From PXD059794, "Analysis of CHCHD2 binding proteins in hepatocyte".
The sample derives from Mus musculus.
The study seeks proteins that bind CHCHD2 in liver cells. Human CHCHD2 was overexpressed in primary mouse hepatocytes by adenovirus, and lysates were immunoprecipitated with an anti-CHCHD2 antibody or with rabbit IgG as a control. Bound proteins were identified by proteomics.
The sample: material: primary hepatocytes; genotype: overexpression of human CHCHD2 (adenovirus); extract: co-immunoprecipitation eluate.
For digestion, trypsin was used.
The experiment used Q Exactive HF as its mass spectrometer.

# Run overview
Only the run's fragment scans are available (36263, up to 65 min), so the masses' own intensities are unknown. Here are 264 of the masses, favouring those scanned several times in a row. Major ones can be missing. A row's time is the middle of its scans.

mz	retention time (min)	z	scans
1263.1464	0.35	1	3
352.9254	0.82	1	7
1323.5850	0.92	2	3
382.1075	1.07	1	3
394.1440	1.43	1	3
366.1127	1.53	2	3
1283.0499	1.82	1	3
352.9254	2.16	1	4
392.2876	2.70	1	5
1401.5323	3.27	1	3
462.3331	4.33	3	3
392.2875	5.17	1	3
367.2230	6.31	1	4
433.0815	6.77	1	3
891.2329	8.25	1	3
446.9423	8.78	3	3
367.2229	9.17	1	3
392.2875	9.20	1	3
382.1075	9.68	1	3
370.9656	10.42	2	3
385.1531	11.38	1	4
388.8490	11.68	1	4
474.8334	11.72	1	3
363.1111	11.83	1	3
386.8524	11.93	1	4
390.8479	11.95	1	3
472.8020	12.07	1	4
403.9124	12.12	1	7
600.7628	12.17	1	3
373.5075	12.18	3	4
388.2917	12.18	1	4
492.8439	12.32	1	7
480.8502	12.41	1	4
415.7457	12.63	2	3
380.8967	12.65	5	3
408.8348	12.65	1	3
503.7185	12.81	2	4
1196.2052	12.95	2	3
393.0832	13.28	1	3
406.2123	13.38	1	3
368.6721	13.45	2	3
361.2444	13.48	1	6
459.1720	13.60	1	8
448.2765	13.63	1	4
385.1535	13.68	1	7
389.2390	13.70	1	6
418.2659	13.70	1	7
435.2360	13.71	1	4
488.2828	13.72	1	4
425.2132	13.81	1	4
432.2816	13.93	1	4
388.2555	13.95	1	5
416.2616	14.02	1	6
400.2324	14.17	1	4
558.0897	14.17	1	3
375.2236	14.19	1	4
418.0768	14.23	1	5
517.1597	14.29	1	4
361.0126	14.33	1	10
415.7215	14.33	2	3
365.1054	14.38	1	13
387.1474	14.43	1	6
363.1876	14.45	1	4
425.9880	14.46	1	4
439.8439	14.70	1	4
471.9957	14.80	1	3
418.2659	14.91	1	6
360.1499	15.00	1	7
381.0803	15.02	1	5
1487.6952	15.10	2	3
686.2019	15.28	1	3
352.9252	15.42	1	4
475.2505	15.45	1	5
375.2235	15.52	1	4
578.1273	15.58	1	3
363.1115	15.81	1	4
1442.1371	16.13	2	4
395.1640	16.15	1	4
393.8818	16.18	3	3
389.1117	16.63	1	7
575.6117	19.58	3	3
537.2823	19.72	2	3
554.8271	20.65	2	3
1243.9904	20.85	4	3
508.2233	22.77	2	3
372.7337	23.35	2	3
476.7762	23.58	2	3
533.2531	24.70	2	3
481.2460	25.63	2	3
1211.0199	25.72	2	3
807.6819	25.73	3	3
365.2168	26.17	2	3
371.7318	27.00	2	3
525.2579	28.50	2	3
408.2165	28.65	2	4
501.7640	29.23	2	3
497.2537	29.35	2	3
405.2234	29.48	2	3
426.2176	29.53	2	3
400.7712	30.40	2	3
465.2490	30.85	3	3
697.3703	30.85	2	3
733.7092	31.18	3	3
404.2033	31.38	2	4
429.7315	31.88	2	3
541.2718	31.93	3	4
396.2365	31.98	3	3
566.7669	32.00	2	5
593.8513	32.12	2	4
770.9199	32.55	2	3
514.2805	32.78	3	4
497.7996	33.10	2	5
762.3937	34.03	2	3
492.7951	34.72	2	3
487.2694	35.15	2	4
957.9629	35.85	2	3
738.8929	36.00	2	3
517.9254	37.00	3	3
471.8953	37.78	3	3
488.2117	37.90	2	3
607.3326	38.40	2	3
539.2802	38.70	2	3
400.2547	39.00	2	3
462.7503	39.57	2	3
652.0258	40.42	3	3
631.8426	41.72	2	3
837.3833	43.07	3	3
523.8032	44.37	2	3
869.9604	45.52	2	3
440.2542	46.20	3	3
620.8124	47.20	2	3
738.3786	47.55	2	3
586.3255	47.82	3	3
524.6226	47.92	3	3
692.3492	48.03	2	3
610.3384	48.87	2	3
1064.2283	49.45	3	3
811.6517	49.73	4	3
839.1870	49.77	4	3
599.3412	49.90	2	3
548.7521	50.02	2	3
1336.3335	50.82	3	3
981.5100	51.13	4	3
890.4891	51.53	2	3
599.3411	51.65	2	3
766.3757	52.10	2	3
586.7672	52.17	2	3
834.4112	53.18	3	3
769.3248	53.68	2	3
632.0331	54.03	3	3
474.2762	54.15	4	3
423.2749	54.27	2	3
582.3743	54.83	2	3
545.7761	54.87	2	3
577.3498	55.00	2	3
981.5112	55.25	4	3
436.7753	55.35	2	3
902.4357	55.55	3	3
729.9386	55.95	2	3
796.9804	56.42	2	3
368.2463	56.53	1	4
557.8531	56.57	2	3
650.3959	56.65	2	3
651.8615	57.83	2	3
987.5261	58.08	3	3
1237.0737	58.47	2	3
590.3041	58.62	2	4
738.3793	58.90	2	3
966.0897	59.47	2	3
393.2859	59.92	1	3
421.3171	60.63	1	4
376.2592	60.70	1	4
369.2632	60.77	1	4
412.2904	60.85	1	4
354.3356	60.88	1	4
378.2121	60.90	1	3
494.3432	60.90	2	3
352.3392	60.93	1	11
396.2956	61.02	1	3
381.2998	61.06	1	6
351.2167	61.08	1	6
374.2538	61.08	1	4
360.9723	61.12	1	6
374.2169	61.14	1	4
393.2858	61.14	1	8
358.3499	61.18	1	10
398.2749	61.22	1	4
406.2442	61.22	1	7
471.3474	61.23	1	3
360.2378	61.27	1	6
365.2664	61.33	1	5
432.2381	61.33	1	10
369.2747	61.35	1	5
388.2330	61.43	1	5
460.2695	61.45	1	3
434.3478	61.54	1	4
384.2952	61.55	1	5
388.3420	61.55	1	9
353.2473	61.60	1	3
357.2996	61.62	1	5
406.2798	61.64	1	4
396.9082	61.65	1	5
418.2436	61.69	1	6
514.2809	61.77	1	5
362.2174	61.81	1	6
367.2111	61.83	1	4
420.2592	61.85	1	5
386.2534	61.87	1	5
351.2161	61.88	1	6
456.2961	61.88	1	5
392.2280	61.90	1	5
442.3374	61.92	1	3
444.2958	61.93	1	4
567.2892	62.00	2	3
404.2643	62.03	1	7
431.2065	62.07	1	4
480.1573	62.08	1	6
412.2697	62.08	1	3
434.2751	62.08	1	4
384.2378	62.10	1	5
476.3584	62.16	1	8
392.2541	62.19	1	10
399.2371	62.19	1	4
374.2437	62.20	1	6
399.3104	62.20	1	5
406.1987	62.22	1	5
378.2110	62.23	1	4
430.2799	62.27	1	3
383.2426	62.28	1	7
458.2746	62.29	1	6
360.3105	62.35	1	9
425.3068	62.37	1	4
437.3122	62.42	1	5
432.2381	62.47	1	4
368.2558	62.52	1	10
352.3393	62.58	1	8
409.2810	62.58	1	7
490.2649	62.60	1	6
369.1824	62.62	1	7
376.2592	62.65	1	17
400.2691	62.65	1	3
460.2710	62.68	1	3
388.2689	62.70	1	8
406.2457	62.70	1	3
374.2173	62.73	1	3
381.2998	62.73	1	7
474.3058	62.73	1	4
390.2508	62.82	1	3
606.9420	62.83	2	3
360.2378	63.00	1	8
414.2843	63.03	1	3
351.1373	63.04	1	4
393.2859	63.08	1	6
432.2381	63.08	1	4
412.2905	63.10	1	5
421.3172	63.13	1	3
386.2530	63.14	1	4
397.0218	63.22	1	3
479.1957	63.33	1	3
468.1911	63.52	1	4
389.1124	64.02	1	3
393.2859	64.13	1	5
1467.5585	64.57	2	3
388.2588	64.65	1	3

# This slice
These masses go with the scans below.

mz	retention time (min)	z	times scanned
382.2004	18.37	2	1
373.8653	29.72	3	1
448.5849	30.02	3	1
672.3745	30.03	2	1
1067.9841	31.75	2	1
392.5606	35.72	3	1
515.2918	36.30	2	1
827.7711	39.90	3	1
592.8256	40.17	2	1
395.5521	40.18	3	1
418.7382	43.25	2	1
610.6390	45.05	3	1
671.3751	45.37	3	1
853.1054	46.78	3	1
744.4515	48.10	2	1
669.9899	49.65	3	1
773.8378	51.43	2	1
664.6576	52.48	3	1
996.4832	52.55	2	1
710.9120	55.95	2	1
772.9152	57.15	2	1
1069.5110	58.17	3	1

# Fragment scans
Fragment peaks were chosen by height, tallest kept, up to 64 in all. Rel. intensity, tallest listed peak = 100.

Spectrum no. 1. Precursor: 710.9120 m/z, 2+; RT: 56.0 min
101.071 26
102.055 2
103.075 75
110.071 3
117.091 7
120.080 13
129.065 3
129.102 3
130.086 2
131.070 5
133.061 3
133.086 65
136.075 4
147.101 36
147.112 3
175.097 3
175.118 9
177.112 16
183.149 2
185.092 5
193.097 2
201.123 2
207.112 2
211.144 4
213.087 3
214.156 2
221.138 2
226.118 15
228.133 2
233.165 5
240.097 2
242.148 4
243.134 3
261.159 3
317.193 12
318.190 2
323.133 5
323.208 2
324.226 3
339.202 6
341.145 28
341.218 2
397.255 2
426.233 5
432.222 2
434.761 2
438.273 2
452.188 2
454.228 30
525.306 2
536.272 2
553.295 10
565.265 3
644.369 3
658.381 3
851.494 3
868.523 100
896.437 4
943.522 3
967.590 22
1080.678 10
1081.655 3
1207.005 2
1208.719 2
Proposed sequence: DPQLVPILIDAAR
Estimated probability: 0.99
Ion assignments: 101.071 is imm(Q), 175.118 is y1, 183.149 is int. PI-CO, 185.092 is a2, 211.144 is int. PI, 213.087 is b2, 214.156 is int. QL-CO, 226.118 is int. PQ, 242.148 is int. QL, 317.193 is y3, 323.133 is b3-H2O, 324.226 is int. PIL, 339.202 is int. PQL, 341.145 is b3, 341.218 is int. QLV, 426.233 is a4, 432.222 is y4, 434.761 is y8 2+, 438.273 is int. PQLV, 454.228 is b4, 536.272 is b5-NH3, 553.295 is b5, 658.381 is y6, 851.494 is y8-NH3, 868.523 is y8, 967.590 is y9, 1080.678 is y10, 1208.719 is y11

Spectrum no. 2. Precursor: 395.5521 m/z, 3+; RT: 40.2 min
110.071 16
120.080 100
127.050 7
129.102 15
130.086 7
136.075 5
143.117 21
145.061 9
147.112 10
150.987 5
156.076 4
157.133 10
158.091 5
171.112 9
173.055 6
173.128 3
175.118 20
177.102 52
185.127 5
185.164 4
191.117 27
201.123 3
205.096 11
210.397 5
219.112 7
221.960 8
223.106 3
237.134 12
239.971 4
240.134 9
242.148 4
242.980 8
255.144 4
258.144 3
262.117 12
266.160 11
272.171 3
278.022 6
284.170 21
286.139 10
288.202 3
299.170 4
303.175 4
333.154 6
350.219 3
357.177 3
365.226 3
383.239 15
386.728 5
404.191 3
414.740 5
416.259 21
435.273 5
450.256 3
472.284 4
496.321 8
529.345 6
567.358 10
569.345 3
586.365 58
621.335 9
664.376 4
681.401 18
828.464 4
Proposed sequence: DGLAFNAIVHK
Estimated probability: 0.99
Ion assignments: 110.071 is imm(H), 120.080 is imm(F), 129.102 is y1-H2O, 130.086 is y1-NH3, 145.061 is a2, 147.112 is y1, 173.055 is b2, 242.148 is int. GLA, 258.144 is a3, 266.160 is y2-H2O, 284.170 is y2, 286.139 is b3, 299.170 is int. NAI, 333.154 is int. AFN, 350.219 is int. IVH, 357.177 is b4, 365.226 is y3-H2O, 383.239 is y3, 404.191 is int. AFNA, 414.740 is y7 2+, 450.256 is y8 2+, 496.321 is y4, 567.358 is y5, 664.376 is y6-NH3, 681.401 is y6, 828.464 is y7
Another precursor seems to contribute: GFGLLQR (2+), giving 175.118 is y1, 205.096 is b2, 262.117 is b3, 303.175 is y2, 416.259 is y3, 529.345 is y4, 586.365 is y5

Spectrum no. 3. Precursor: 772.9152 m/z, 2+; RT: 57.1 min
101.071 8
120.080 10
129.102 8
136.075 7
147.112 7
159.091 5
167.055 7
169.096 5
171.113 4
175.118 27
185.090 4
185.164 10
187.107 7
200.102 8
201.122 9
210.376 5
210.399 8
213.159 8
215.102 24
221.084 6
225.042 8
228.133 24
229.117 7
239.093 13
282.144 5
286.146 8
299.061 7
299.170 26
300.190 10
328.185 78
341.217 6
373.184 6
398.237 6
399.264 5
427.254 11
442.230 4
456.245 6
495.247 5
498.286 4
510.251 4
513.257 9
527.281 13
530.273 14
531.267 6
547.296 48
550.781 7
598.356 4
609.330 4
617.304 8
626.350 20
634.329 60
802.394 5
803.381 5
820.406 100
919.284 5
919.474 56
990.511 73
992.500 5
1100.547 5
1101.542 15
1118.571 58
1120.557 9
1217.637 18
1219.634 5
Proposed sequence: VDIVQAVWSPFQR
Estimated probability: 0.99
Ion assignments: 101.071 is imm(Q), 120.080 is imm(F), 159.091 is imm(W), 171.113 is int. AV, 175.118 is y1, 185.090 is int. SP, 185.164 is int. IV-CO, 187.107 is a2, 200.102 is int. QA, 201.122 is int. DI-CO, 213.159 is int. IV, 215.102 is b2, 228.133 is int. VQ, 229.117 is int. DI, 286.146 is y2-NH3, 299.170 is int. VQA, 300.190 is a3, 328.185 is b3, 341.217 is int. IVQ, 373.184 is int. VWS, 398.237 is int. VQAV, 427.254 is b4, 456.245 is int. DIVQ, 530.273 is y4-NH3, 547.296 is y4, 550.781 is y9-H2O 2+, 598.356 is a6, 617.304 is y5-NH3, 626.350 is b6, 634.329 is y5, 802.394 is y6-H2O, 803.381 is y6-NH3, 820.406 is y6, 919.474 is y7, 990.511 is y8, 1101.542 is y9-NH3, 1118.571 is y9, 1217.637 is y10

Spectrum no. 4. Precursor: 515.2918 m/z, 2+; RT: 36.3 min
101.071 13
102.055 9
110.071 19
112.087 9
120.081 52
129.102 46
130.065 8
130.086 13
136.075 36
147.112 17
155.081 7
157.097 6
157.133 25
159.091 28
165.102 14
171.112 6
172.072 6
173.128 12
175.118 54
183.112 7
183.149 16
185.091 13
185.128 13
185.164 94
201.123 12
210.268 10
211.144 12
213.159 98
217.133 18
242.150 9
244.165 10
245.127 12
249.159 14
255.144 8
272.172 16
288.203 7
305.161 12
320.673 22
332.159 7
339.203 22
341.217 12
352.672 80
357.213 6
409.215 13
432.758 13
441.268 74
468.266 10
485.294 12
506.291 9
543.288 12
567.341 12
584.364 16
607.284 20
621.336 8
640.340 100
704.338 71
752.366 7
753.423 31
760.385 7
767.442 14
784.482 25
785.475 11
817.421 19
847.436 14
Proposed sequence: LVLPGM(ox)VER
Estimated probability: 0.98
Ion assignments: 102.055 is imm(E), 112.087 is imm(R-NH3), 175.118 is y1, 185.164 is a2, 213.159 is b2, 320.673 is y6-CH4SO 2+, 352.672 is y6 2+, 409.215 is y7 2+, 543.288 is y5-CH4SO, 607.284 is y5, 640.340 is y6-CH4SO, 704.338 is y6, 753.423 is y7-CH4SO, 817.421 is y7

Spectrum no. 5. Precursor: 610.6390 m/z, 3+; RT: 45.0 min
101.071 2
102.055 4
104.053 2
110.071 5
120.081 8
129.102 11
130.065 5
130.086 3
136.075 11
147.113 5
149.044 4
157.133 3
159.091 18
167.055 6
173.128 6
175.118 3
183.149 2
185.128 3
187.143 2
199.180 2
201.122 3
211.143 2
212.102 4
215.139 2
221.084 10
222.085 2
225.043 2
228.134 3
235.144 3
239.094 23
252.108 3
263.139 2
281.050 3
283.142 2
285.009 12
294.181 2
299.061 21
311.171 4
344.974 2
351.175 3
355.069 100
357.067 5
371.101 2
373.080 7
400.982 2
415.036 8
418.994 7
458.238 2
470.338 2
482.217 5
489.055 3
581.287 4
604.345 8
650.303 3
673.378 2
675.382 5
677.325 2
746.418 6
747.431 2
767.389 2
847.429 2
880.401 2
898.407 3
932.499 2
Proposed sequence: HNVMVSTEWAAPNVFK
Estimated probability: 0.99
Ion assignments: 102.055 is imm(E), 104.053 is imm(M), 110.071 is imm(H), 120.081 is imm(F), 129.102 is y1-H2O, 130.086 is y1-NH3, 147.113 is y1, 159.091 is imm(W), 252.108 is b2, 283.142 is int. APN, 294.181 is y2, 311.171 is int. PNV, 351.175 is b3, 458.238 is y8-NH3 2+, 482.217 is b4, 581.287 is b5, 604.345 is y5, 650.303 is b6-H2O, 675.382 is y6, 746.418 is y7, 880.401 is b8-H2O, 898.407 is b8, 932.499 is y8

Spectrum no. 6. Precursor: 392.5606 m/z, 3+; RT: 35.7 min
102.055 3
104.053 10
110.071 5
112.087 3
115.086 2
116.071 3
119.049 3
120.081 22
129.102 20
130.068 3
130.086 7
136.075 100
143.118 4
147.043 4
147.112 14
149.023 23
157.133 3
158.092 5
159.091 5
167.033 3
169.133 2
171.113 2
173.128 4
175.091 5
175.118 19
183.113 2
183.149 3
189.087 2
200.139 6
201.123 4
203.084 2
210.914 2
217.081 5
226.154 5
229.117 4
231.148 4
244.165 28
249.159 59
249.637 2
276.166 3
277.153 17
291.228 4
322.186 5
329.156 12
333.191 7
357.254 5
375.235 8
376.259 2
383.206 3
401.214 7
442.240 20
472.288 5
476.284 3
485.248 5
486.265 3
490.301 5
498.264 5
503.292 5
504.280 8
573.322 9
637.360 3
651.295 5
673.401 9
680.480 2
Proposed sequence: KVEFVSELPK
Estimated probability: 0.99
Ion assignments: 102.055 is imm(E), 120.081 is imm(F), 129.102 is y1-H2O, 130.086 is y1-NH3, 147.112 is y1, 226.154 is y2-H2O, 244.165 is y2, 476.284 is a4, 486.265 is b4-H2O, 504.280 is b4, 573.322 is y5

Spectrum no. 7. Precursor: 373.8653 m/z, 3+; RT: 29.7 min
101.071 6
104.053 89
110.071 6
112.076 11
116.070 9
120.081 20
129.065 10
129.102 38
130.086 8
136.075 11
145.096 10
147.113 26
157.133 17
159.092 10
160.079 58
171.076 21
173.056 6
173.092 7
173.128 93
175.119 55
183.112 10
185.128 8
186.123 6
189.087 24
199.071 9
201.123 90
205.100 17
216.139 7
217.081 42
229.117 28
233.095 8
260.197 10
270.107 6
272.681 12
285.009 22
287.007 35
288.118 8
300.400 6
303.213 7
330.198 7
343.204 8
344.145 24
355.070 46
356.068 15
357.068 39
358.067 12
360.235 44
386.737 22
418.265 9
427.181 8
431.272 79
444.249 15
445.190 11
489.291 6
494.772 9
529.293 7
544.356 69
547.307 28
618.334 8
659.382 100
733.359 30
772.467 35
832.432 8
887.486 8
Proposed sequence: AVFILDNDGR
Estimated probability: 0.70
Other possibilities: other (prob. 0.30)
Ion assignments: 120.081 is imm(F), 175.119 is y1, 431.272 is b4, 544.356 is b5, 659.382 is b6

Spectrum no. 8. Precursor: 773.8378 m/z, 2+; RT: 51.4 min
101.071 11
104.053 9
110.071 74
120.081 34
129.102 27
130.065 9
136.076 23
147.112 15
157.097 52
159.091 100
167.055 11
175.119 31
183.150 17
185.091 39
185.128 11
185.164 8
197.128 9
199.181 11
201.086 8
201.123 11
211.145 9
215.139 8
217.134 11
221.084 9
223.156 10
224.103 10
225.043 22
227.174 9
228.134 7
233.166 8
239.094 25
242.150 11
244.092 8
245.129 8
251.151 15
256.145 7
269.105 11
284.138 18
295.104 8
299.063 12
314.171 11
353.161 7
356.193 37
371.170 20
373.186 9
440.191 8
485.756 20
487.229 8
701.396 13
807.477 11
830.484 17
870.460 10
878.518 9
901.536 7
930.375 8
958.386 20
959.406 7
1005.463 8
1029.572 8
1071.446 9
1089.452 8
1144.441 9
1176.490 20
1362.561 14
Proposed sequence: SPWSMDENLMHIS
Estimated probability: 0.80
Other possibilities: other (prob. 0.20)
Ion assignments: 104.053 is imm(M), 110.071 is imm(H), 157.097 is a2, 159.091 is imm(W), 185.091 is b2, 201.123 is y2-H2O, 217.134 is int. LM-CO, 228.134 is int. NL, 244.092 is int. EN, 245.129 is int. LM, 269.105 is int. MH, 284.138 is int. PW, 353.161 is b3-H2O, 356.193 is y3, 371.170 is b3, 440.191 is b4-H2O, 487.229 is y4, 1071.446 is y9-H2O, 1089.452 is y9, 1176.490 is y10, 1362.561 is y11

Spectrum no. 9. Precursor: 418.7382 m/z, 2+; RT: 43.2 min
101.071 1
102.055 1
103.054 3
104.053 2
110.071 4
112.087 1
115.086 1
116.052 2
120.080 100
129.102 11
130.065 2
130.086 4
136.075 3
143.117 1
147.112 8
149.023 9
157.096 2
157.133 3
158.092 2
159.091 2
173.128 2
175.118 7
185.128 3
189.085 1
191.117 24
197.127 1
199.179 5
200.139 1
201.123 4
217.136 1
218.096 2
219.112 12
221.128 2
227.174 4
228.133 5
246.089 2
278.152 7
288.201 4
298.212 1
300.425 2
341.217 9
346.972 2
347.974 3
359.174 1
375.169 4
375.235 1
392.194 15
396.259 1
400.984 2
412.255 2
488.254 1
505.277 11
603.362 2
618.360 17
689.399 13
Proposed sequence: FALINMK
Estimated probability: 0.99
Ion assignments: 104.053 is imm(M), 120.080 is imm(F), 129.102 is y1-H2O, 130.086 is y1-NH3, 147.112 is y1, 157.133 is int. AL-CO, 185.128 is int. AL, 191.117 is a2, 199.179 is int. LI-CO, 200.139 is int. IN-CO, 218.096 is int. NM-CO, 219.112 is b2, 227.174 is int. LI, 228.133 is int. IN, 246.089 is int. NM, 278.152 is y2, 298.212 is int. ALI, 341.217 is int. LIN, 359.174 is int. INM, 375.169 is y3-NH3, 392.194 is y3, 412.255 is int. ALIN, 488.254 is y4-NH3, 505.277 is y4, 618.360 is y5, 689.399 is y6

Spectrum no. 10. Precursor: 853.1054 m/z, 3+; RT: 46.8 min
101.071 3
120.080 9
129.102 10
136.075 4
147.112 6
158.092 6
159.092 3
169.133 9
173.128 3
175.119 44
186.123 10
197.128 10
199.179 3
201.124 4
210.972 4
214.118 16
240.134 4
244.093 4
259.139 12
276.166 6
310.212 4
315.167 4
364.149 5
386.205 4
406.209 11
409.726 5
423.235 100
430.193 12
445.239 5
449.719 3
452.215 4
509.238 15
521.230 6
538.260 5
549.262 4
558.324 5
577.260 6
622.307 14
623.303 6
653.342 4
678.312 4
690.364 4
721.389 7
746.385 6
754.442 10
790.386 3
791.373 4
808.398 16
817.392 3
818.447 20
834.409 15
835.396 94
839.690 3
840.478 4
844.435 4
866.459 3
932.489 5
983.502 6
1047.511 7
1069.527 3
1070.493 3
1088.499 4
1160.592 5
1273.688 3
Proposed sequence: EKQWVDQSSPVLLDNPVLGSM(ox)AK
Estimated probability: 0.99
Ion assignments: 101.071 is imm(Q), 129.102 is y1-H2O, 147.112 is y1, 159.092 is imm(W), 201.124 is y2-NH3, 240.134 is b2-H2O, 386.205 is b3, 409.726 is y8 2+, 445.239 is y5-CH4SO, 452.215 is y4, 509.238 is y5, 558.324 is y6-CH4SO, 653.342 is b5-H2O, 721.389 is y7, 754.442 is y8-CH4SO, 818.447 is y8, 932.489 is y9, 1047.511 is y10, 1070.493 is b9-H2O, 1088.499 is b9, 1160.592 is y11, 1273.688 is y12

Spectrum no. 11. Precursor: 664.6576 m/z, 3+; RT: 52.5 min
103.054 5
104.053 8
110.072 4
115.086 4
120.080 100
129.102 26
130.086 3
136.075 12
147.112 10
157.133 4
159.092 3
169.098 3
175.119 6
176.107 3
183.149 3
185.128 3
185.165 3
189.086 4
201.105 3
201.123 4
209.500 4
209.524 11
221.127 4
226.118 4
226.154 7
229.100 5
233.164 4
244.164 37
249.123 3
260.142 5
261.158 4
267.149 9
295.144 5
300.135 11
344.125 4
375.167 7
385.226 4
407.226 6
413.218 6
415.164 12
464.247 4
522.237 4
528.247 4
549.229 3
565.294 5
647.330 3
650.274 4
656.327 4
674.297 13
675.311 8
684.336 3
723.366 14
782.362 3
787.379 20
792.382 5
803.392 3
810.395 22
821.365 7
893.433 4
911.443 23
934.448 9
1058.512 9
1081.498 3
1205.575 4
Proposed sequence: MKDPMAIFFTSGTTGYPK
Estimated probability: 0.99
Ion assignments: 104.053 is imm(M), 120.080 is imm(F), 129.102 is y1-H2O, 130.086 is y1-NH3, 136.075 is imm(Y), 147.112 is y1, 157.133 is int. AI-CO, 185.128 is int. AI, 189.086 is int. TS, 201.105 is int. PM-CO, 221.127 is int. FT-CO, 226.154 is y2-H2O, 229.100 is int. PM, 233.164 is int. IF-CO, 244.164 is y2, 249.123 is int. FT, 260.142 is b2, 261.158 is int. IF, 267.149 is int. FF-CO, 295.144 is int. FF, 300.135 is int. PMA, 344.125 is int. DPM, 375.167 is b3, 407.226 is y3, 413.218 is int. PMAI, 415.164 is int. DPMA, 464.247 is y4, 565.294 is y5, 674.297 is b6, 723.366 is y7, 787.379 is b7, 792.382 is y8-H2O, 810.395 is y8, 893.433 is y9-H2O, 911.443 is y9, 934.448 is b8, 1058.512 is y10, 1205.575 is y11

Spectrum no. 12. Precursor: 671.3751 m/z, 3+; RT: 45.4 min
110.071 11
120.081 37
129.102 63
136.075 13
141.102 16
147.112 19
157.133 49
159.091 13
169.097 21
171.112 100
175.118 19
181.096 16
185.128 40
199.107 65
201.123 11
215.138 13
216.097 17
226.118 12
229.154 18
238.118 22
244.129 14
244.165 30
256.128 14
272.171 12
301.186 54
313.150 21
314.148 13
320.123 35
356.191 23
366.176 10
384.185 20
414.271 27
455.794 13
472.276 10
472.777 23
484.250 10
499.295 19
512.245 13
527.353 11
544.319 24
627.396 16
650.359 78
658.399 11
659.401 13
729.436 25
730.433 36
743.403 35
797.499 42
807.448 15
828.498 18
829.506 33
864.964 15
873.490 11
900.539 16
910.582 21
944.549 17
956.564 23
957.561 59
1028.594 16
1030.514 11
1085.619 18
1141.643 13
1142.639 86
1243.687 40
Proposed sequence: ALVDKWPDFNTVVVRPR
Estimated probability: 0.99
Ion assignments: 120.081 is imm(F), 157.133 is a2, 159.091 is imm(W), 175.118 is y1, 185.128 is b2, 272.171 is y2, 544.319 is y9 2+, 650.359 is y11 2+, 807.448 is y13 2+, 864.964 is y14 2+

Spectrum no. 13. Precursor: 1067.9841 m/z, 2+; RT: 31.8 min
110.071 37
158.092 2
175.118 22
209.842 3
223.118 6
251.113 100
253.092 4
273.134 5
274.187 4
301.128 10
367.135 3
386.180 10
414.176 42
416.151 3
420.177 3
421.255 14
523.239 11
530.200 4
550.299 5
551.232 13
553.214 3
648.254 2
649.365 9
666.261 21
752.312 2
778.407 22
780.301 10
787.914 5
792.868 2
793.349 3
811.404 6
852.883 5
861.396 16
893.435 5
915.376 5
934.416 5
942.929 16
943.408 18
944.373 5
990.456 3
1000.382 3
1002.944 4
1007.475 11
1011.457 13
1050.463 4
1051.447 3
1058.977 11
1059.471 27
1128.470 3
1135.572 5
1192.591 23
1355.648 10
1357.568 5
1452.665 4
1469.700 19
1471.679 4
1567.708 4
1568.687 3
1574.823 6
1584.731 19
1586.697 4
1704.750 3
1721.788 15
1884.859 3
Proposed sequence: (ac)-AHYHDNYGKNDEVEFVR
Estimated probability: 0.99
Ion assignments: 110.071 is imm(H), 158.092 is y1-NH3, 175.118 is y1, 223.118 is a2, 251.113 is b2, 253.092 is int. HD, 273.134 is int. HY-CO, 274.187 is y2, 301.128 is int. HY, 367.135 is int. HDN, 386.180 is a3, 414.176 is b3, 421.255 is y3, 523.239 is a4, 530.200 is int. YHDN, 550.299 is y4, 551.232 is b4, 553.214 is int. HYHD, 648.254 is b5-H2O, 649.365 is y5, 666.261 is b5, 752.312 is a6, 778.407 is y6, 780.301 is b6, 792.868 is y13 2+, 852.883 is y14-NH3 2+, 861.396 is y14 2+, 893.435 is y7, 934.416 is y15-NH3 2+, 942.929 is y15 2+, 990.456 is y8-NH3, 1000.382 is b8, 1002.944 is y16-NH3 2+, 1007.475 is y8, 1011.457 is y16 2+, 1058.977 is precursor-H2O 2+, 1059.471 is precursor-NH3 2+, 1135.572 is y9, 1192.591 is y10, 1355.648 is y11, 1452.665 is y12-NH3, 1469.700 is y12, 1567.708 is y13-NH3, 1584.731 is y13, 1704.750 is y14-NH3, 1721.788 is y14, 1884.859 is y15

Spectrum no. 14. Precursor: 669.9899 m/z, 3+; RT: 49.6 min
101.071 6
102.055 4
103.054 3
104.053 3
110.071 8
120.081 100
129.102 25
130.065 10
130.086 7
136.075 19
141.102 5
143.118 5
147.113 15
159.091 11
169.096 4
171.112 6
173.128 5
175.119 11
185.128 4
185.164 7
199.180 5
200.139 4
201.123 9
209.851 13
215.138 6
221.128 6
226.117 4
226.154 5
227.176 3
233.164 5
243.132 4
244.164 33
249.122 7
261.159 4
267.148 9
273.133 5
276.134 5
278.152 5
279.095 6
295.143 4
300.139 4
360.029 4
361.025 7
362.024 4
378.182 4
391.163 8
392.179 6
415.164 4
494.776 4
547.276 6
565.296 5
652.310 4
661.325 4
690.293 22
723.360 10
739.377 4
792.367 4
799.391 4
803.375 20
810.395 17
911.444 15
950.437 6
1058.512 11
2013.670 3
Against scan 11, this peptide measures about 16.00 Da heavier. Recurring here: scan 11's y1, y2, y5, y7, y8, y9 and y10. Shifted by that mass: that scan's b2 to 276.134, b3 to 391.163, b6 to 690.293, b7 to 803.375, b8 to 950.437.
Proposed sequence: M(ox)KDPMAIFFTSGTTGYPK
Estimated probability: 0.98
Ion assignments: 104.053 is imm(M), 120.081 is imm(F), 129.102 is y1-H2O, 130.086 is y1-NH3, 136.075 is imm(Y), 147.113 is y1, 185.128 is int. AI, 221.128 is int. FT-CO, 226.154 is y2-H2O, 233.164 is int. IF-CO, 244.164 is y2, 249.122 is int. FT, 261.159 is int. IF, 267.148 is int. FF-CO, 276.134 is b2, 295.143 is int. FF, 300.139 is int. PMA, 391.163 is b3, 415.164 is int. DPMA, 565.296 is y5, 690.293 is b6, 723.360 is y7, 739.377 is b7-CH4SO, 792.367 is b15-H2O 2+, 803.375 is b7, 810.395 is y8, 911.444 is y9, 950.437 is b8, 1058.512 is y10

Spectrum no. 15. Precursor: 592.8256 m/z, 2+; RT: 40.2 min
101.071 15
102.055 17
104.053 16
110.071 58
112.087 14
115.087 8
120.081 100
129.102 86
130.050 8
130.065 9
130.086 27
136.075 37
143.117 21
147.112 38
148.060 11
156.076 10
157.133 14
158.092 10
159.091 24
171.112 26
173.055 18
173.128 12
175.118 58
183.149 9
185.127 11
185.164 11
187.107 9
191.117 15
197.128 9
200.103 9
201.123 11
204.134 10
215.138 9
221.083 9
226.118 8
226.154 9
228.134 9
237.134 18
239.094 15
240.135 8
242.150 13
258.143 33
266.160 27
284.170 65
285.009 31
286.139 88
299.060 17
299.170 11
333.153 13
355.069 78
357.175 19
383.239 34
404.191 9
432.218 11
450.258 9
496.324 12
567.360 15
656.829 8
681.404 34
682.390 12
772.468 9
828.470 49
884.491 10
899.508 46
Same neutral mass as scan 2, in a different charge state and at about the same time. Recurring here: scan 2's y1, y2, y3, y4, y5, y6, y7 and y8 2+.
Proposed sequence: DGLAFNAIVHK
Estimated probability: 0.99
Ion assignments: 110.071 is imm(H), 120.081 is imm(F), 129.102 is y1-H2O, 130.086 is y1-NH3, 143.117 is int. GL-CO, 147.112 is y1, 157.133 is int. LA-CO, 171.112 is int. GL, 173.055 is b2, 185.127 is int. LA, 237.134 is int. VH, 242.150 is int. GLA, 258.143 is a3, 266.160 is y2-H2O, 284.170 is y2, 286.139 is b3, 299.170 is int. NAI, 333.153 is int. AFN, 357.175 is b4, 383.239 is y3, 404.191 is int. AFNA, 450.258 is y8 2+, 496.324 is y4, 567.360 is y5, 681.404 is y6, 828.470 is y7, 899.508 is y8

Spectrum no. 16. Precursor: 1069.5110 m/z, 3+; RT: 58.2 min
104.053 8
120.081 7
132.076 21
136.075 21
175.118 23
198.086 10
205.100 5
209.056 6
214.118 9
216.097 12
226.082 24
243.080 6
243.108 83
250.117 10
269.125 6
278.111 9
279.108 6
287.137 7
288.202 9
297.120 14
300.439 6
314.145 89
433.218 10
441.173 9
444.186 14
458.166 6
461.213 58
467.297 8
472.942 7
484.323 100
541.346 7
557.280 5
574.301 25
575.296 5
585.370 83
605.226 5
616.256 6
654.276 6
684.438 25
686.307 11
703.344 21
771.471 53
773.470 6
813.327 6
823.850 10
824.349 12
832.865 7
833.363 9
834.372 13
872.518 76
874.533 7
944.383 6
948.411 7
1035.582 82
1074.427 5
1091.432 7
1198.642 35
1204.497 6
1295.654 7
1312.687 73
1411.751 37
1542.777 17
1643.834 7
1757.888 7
Proposed sequence: none found

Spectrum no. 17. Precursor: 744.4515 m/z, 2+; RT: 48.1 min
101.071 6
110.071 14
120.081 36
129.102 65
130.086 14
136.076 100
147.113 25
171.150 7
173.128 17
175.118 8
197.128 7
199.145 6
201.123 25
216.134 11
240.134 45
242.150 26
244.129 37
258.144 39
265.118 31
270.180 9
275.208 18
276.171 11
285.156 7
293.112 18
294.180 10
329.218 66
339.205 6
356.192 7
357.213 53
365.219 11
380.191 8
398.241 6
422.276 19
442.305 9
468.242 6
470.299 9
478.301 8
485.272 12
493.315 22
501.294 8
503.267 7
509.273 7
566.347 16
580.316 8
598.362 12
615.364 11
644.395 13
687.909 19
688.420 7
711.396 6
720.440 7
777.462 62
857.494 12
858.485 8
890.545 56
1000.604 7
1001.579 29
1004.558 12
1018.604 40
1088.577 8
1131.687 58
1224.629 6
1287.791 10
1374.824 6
Proposed sequence: ISGVLQLGNIAFKK
Estimated probability: 0.99
Ion assignments: 101.071 is imm(Q), 120.081 is imm(F), 129.102 is y1-H2O, 130.086 is y1-NH3, 147.113 is y1, 173.128 is a2, 201.123 is b2, 240.134 is b3-H2O, 242.150 is int. LQ, 244.129 is int. SGV, 258.144 is b3, 270.180 is int. GVL, 275.208 is y2, 276.171 is int. FK, 285.156 is int. LGN, 329.218 is a4, 339.205 is b4-H2O, 356.192 is int. GNIA, 357.213 is b4, 398.241 is int. GVLQ, 422.276 is y3, 442.305 is a5, 470.299 is b5, 493.315 is y4, 501.294 is y9-NH3 2+, 566.347 is y10 2+, 644.395 is y12 2+, 687.909 is y13 2+, 720.440 is y6, 777.462 is y7, 890.545 is y8, 1001.579 is y9-NH3, 1018.604 is y9, 1131.687 is y10

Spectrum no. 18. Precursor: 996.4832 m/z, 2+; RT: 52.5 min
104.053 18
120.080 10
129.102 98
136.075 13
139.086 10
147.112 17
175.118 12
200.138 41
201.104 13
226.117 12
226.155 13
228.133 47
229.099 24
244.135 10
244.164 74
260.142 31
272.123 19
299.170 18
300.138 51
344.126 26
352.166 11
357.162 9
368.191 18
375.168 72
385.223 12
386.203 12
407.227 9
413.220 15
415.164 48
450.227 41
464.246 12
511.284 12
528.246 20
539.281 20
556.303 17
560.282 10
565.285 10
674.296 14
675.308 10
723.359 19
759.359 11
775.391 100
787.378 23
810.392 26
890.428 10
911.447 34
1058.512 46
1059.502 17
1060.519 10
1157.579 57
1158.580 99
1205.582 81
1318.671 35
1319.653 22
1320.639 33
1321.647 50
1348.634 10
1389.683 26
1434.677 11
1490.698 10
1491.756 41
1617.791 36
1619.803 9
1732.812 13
The same neutral mass as scan 11, in a different charge state and at about the same time. The peaks in common include scan 11's y2, y3, y4, y7, y8, y9, y10 and y11.
Proposed sequence: MKDPMAIFFTSGTTGYPK
Estimated probability: 0.99
Ion assignments: 104.053 is imm(M), 120.080 is imm(F), 129.102 is y1-H2O, 136.075 is imm(Y), 147.112 is y1, 226.155 is y2-H2O, 244.164 is y2, 260.142 is b2, 300.138 is int. PMA, 344.126 is int. DPM, 357.162 is b3-H2O, 375.168 is b3, 407.227 is y3, 413.220 is int. PMAI, 415.164 is int. DPMA, 464.246 is y4, 674.296 is b6, 723.359 is y7, 787.378 is b7, 810.392 is y8, 911.447 is y9, 1058.512 is y10, 1205.582 is y11, 1318.671 is y12, 1389.683 is y13, 1617.791 is y15, 1732.812 is y16
Another precursor seems to contribute: NIASLGIYPAVDPLDSTSR (2+), giving 175.118 is y1, 228.133 is b2, 299.170 is b3, 386.203 is b4, 450.227 is y4, 556.303 is b6, 775.391 is y7, 1060.519 is y10, 1157.579 is y11, 1320.639 is y12

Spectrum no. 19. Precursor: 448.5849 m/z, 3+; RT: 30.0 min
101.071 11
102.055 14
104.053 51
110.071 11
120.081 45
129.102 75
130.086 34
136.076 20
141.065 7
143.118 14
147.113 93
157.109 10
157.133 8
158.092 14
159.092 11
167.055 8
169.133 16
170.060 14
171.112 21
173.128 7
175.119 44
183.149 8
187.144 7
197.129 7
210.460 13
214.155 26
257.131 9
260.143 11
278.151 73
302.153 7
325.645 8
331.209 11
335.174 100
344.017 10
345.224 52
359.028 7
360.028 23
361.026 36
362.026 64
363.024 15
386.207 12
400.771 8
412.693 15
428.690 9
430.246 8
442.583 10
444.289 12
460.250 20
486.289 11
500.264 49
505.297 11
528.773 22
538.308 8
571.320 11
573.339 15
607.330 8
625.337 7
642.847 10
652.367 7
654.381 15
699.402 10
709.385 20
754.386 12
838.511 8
Proposed sequence: RRLESELDGLR
Estimated probability: 0.99
Ion assignments: 102.055 is imm(E), 157.109 is b2 2+, 158.092 is y1-NH3, 175.119 is y1, 345.224 is y3, 386.207 is b6 2+, 442.583 is precursor-H2O 3+, 460.250 is y4, 500.264 is b8 2+, 528.773 is b9 2+, 538.308 is b4-NH3, 573.339 is y5, 625.337 is b5-NH3, 754.386 is b6-NH3

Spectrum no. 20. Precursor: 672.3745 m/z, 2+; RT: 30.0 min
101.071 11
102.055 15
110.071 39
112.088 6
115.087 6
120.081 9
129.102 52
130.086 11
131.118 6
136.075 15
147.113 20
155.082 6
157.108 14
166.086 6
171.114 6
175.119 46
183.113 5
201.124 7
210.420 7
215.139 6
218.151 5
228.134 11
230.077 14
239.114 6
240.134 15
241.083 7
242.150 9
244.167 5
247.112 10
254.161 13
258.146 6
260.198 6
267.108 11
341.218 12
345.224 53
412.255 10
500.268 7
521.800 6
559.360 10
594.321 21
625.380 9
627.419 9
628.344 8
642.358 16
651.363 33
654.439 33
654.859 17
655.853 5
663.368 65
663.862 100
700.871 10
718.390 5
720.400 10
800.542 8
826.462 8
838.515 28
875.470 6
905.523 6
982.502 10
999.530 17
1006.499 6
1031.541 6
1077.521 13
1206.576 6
Same neutral mass as scan 19, at another charge and at about the same time. The peaks in common include scan 19's b8 2+, y1 and y3.
Proposed sequence: RRLESELDGLR
Estimated probability: 0.99
Ion assignments: 102.055 is imm(E), 112.088 is imm(R-NH3), 157.108 is y1-H2O, 175.119 is y1, 345.224 is y3, 500.268 is b8 2+, 594.321 is y10 2+, 642.358 is b5, 663.368 is precursor-H2O 2+, 663.862 is precursor-NH3 2+, 982.502 is b8-NH3, 999.530 is b8, 1031.541 is y9

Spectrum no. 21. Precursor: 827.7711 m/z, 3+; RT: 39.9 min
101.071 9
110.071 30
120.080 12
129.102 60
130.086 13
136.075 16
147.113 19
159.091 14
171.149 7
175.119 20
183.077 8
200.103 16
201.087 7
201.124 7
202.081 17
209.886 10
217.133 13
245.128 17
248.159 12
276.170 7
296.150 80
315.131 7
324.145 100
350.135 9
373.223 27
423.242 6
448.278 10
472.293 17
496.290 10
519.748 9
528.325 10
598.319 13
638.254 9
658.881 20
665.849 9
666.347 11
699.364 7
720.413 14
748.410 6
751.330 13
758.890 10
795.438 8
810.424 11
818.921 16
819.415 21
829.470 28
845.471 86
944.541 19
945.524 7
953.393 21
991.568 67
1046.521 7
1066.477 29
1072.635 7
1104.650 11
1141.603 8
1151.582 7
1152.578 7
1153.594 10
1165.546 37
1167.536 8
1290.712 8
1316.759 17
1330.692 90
Proposed sequence: AQDEGHLSDIVPFKVPGKDTVTK
Estimated probability: 0.99
Ion assignments: 101.071 is imm(Q), 110.071 is imm(H), 120.080 is imm(F), 129.102 is y1-H2O, 130.086 is y1-NH3, 147.113 is y1, 183.077 is b2-NH3, 200.103 is b2, 248.159 is y2, 315.131 is b3, 373.223 is int. PFK, 423.242 is y8 2+, 448.278 is y4, 472.293 is int. VPFK, 598.319 is int. PGKDTV, 638.254 is b6, 658.881 is y12 2+, 748.410 is y7, 751.330 is b7, 818.921 is b15 2+, 845.471 is y8, 944.541 is y9, 953.393 is b9, 1066.477 is b10, 1072.635 is y10, 1141.603 is y21 2+, 1165.546 is b11, 1316.759 is y12

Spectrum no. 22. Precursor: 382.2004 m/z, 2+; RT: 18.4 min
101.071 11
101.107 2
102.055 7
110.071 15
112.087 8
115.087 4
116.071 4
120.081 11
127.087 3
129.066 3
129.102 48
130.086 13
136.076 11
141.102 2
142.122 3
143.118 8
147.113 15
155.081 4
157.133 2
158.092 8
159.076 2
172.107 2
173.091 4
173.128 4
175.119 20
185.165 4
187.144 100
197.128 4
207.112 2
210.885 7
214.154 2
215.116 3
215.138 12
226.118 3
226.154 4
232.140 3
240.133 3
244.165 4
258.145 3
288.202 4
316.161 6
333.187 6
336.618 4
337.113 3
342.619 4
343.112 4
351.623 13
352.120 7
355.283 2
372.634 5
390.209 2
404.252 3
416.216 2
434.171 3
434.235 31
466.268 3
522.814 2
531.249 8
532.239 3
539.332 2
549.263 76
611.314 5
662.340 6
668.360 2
Proposed sequence: TLDTTGR
Estimated probability: 0.99
Ion assignments: 112.087 is imm(R-NH3), 158.092 is y1-NH3, 159.076 is int. TG, 175.119 is y1, 187.144 is a2, 197.128 is b2-H2O, 215.116 is y2-NH3, 215.138 is b2, 232.140 is y2, 316.161 is y3-NH3, 333.187 is y3, 434.235 is y4, 531.249 is y5-H2O, 532.239 is y5-NH3, 549.263 is y5, 662.340 is y6

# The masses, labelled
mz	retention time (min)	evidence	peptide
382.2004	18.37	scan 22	TLDTTGR
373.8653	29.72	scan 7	AVFILDNDGR (uncertain)
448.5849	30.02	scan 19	RRLESELDGLR
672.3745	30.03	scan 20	RRLESELDGLR
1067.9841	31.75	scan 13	(ac)-AHYHDNYGKNDEVEFVR
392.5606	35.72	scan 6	KVEFVSELPK
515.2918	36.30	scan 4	LVLPGM(ox)VER
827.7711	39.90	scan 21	AQDEGHLSDIVPFKVPGKDTVTK
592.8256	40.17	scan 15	DGLAFNAIVHK
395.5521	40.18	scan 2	DGLAFNAIVHK
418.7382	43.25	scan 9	FALINMK
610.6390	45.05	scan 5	HNVMVSTEWAAPNVFK
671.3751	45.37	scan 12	ALVDKWPDFNTVVVRPR
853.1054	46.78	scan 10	EKQWVDQSSPVLLDNPVLGSM(ox)AK
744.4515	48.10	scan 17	ISGVLQLGNIAFKK
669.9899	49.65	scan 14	M(ox)KDPMAIFFTSGTTGYPK
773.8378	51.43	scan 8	SPWSMDENLMHIS (uncertain)
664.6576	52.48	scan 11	MKDPMAIFFTSGTTGYPK
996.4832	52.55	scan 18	MKDPMAIFFTSGTTGYPK
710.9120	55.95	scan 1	DPQLVPILIDAAR
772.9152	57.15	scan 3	VDIVQAVWSPFQR
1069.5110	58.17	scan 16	unassigned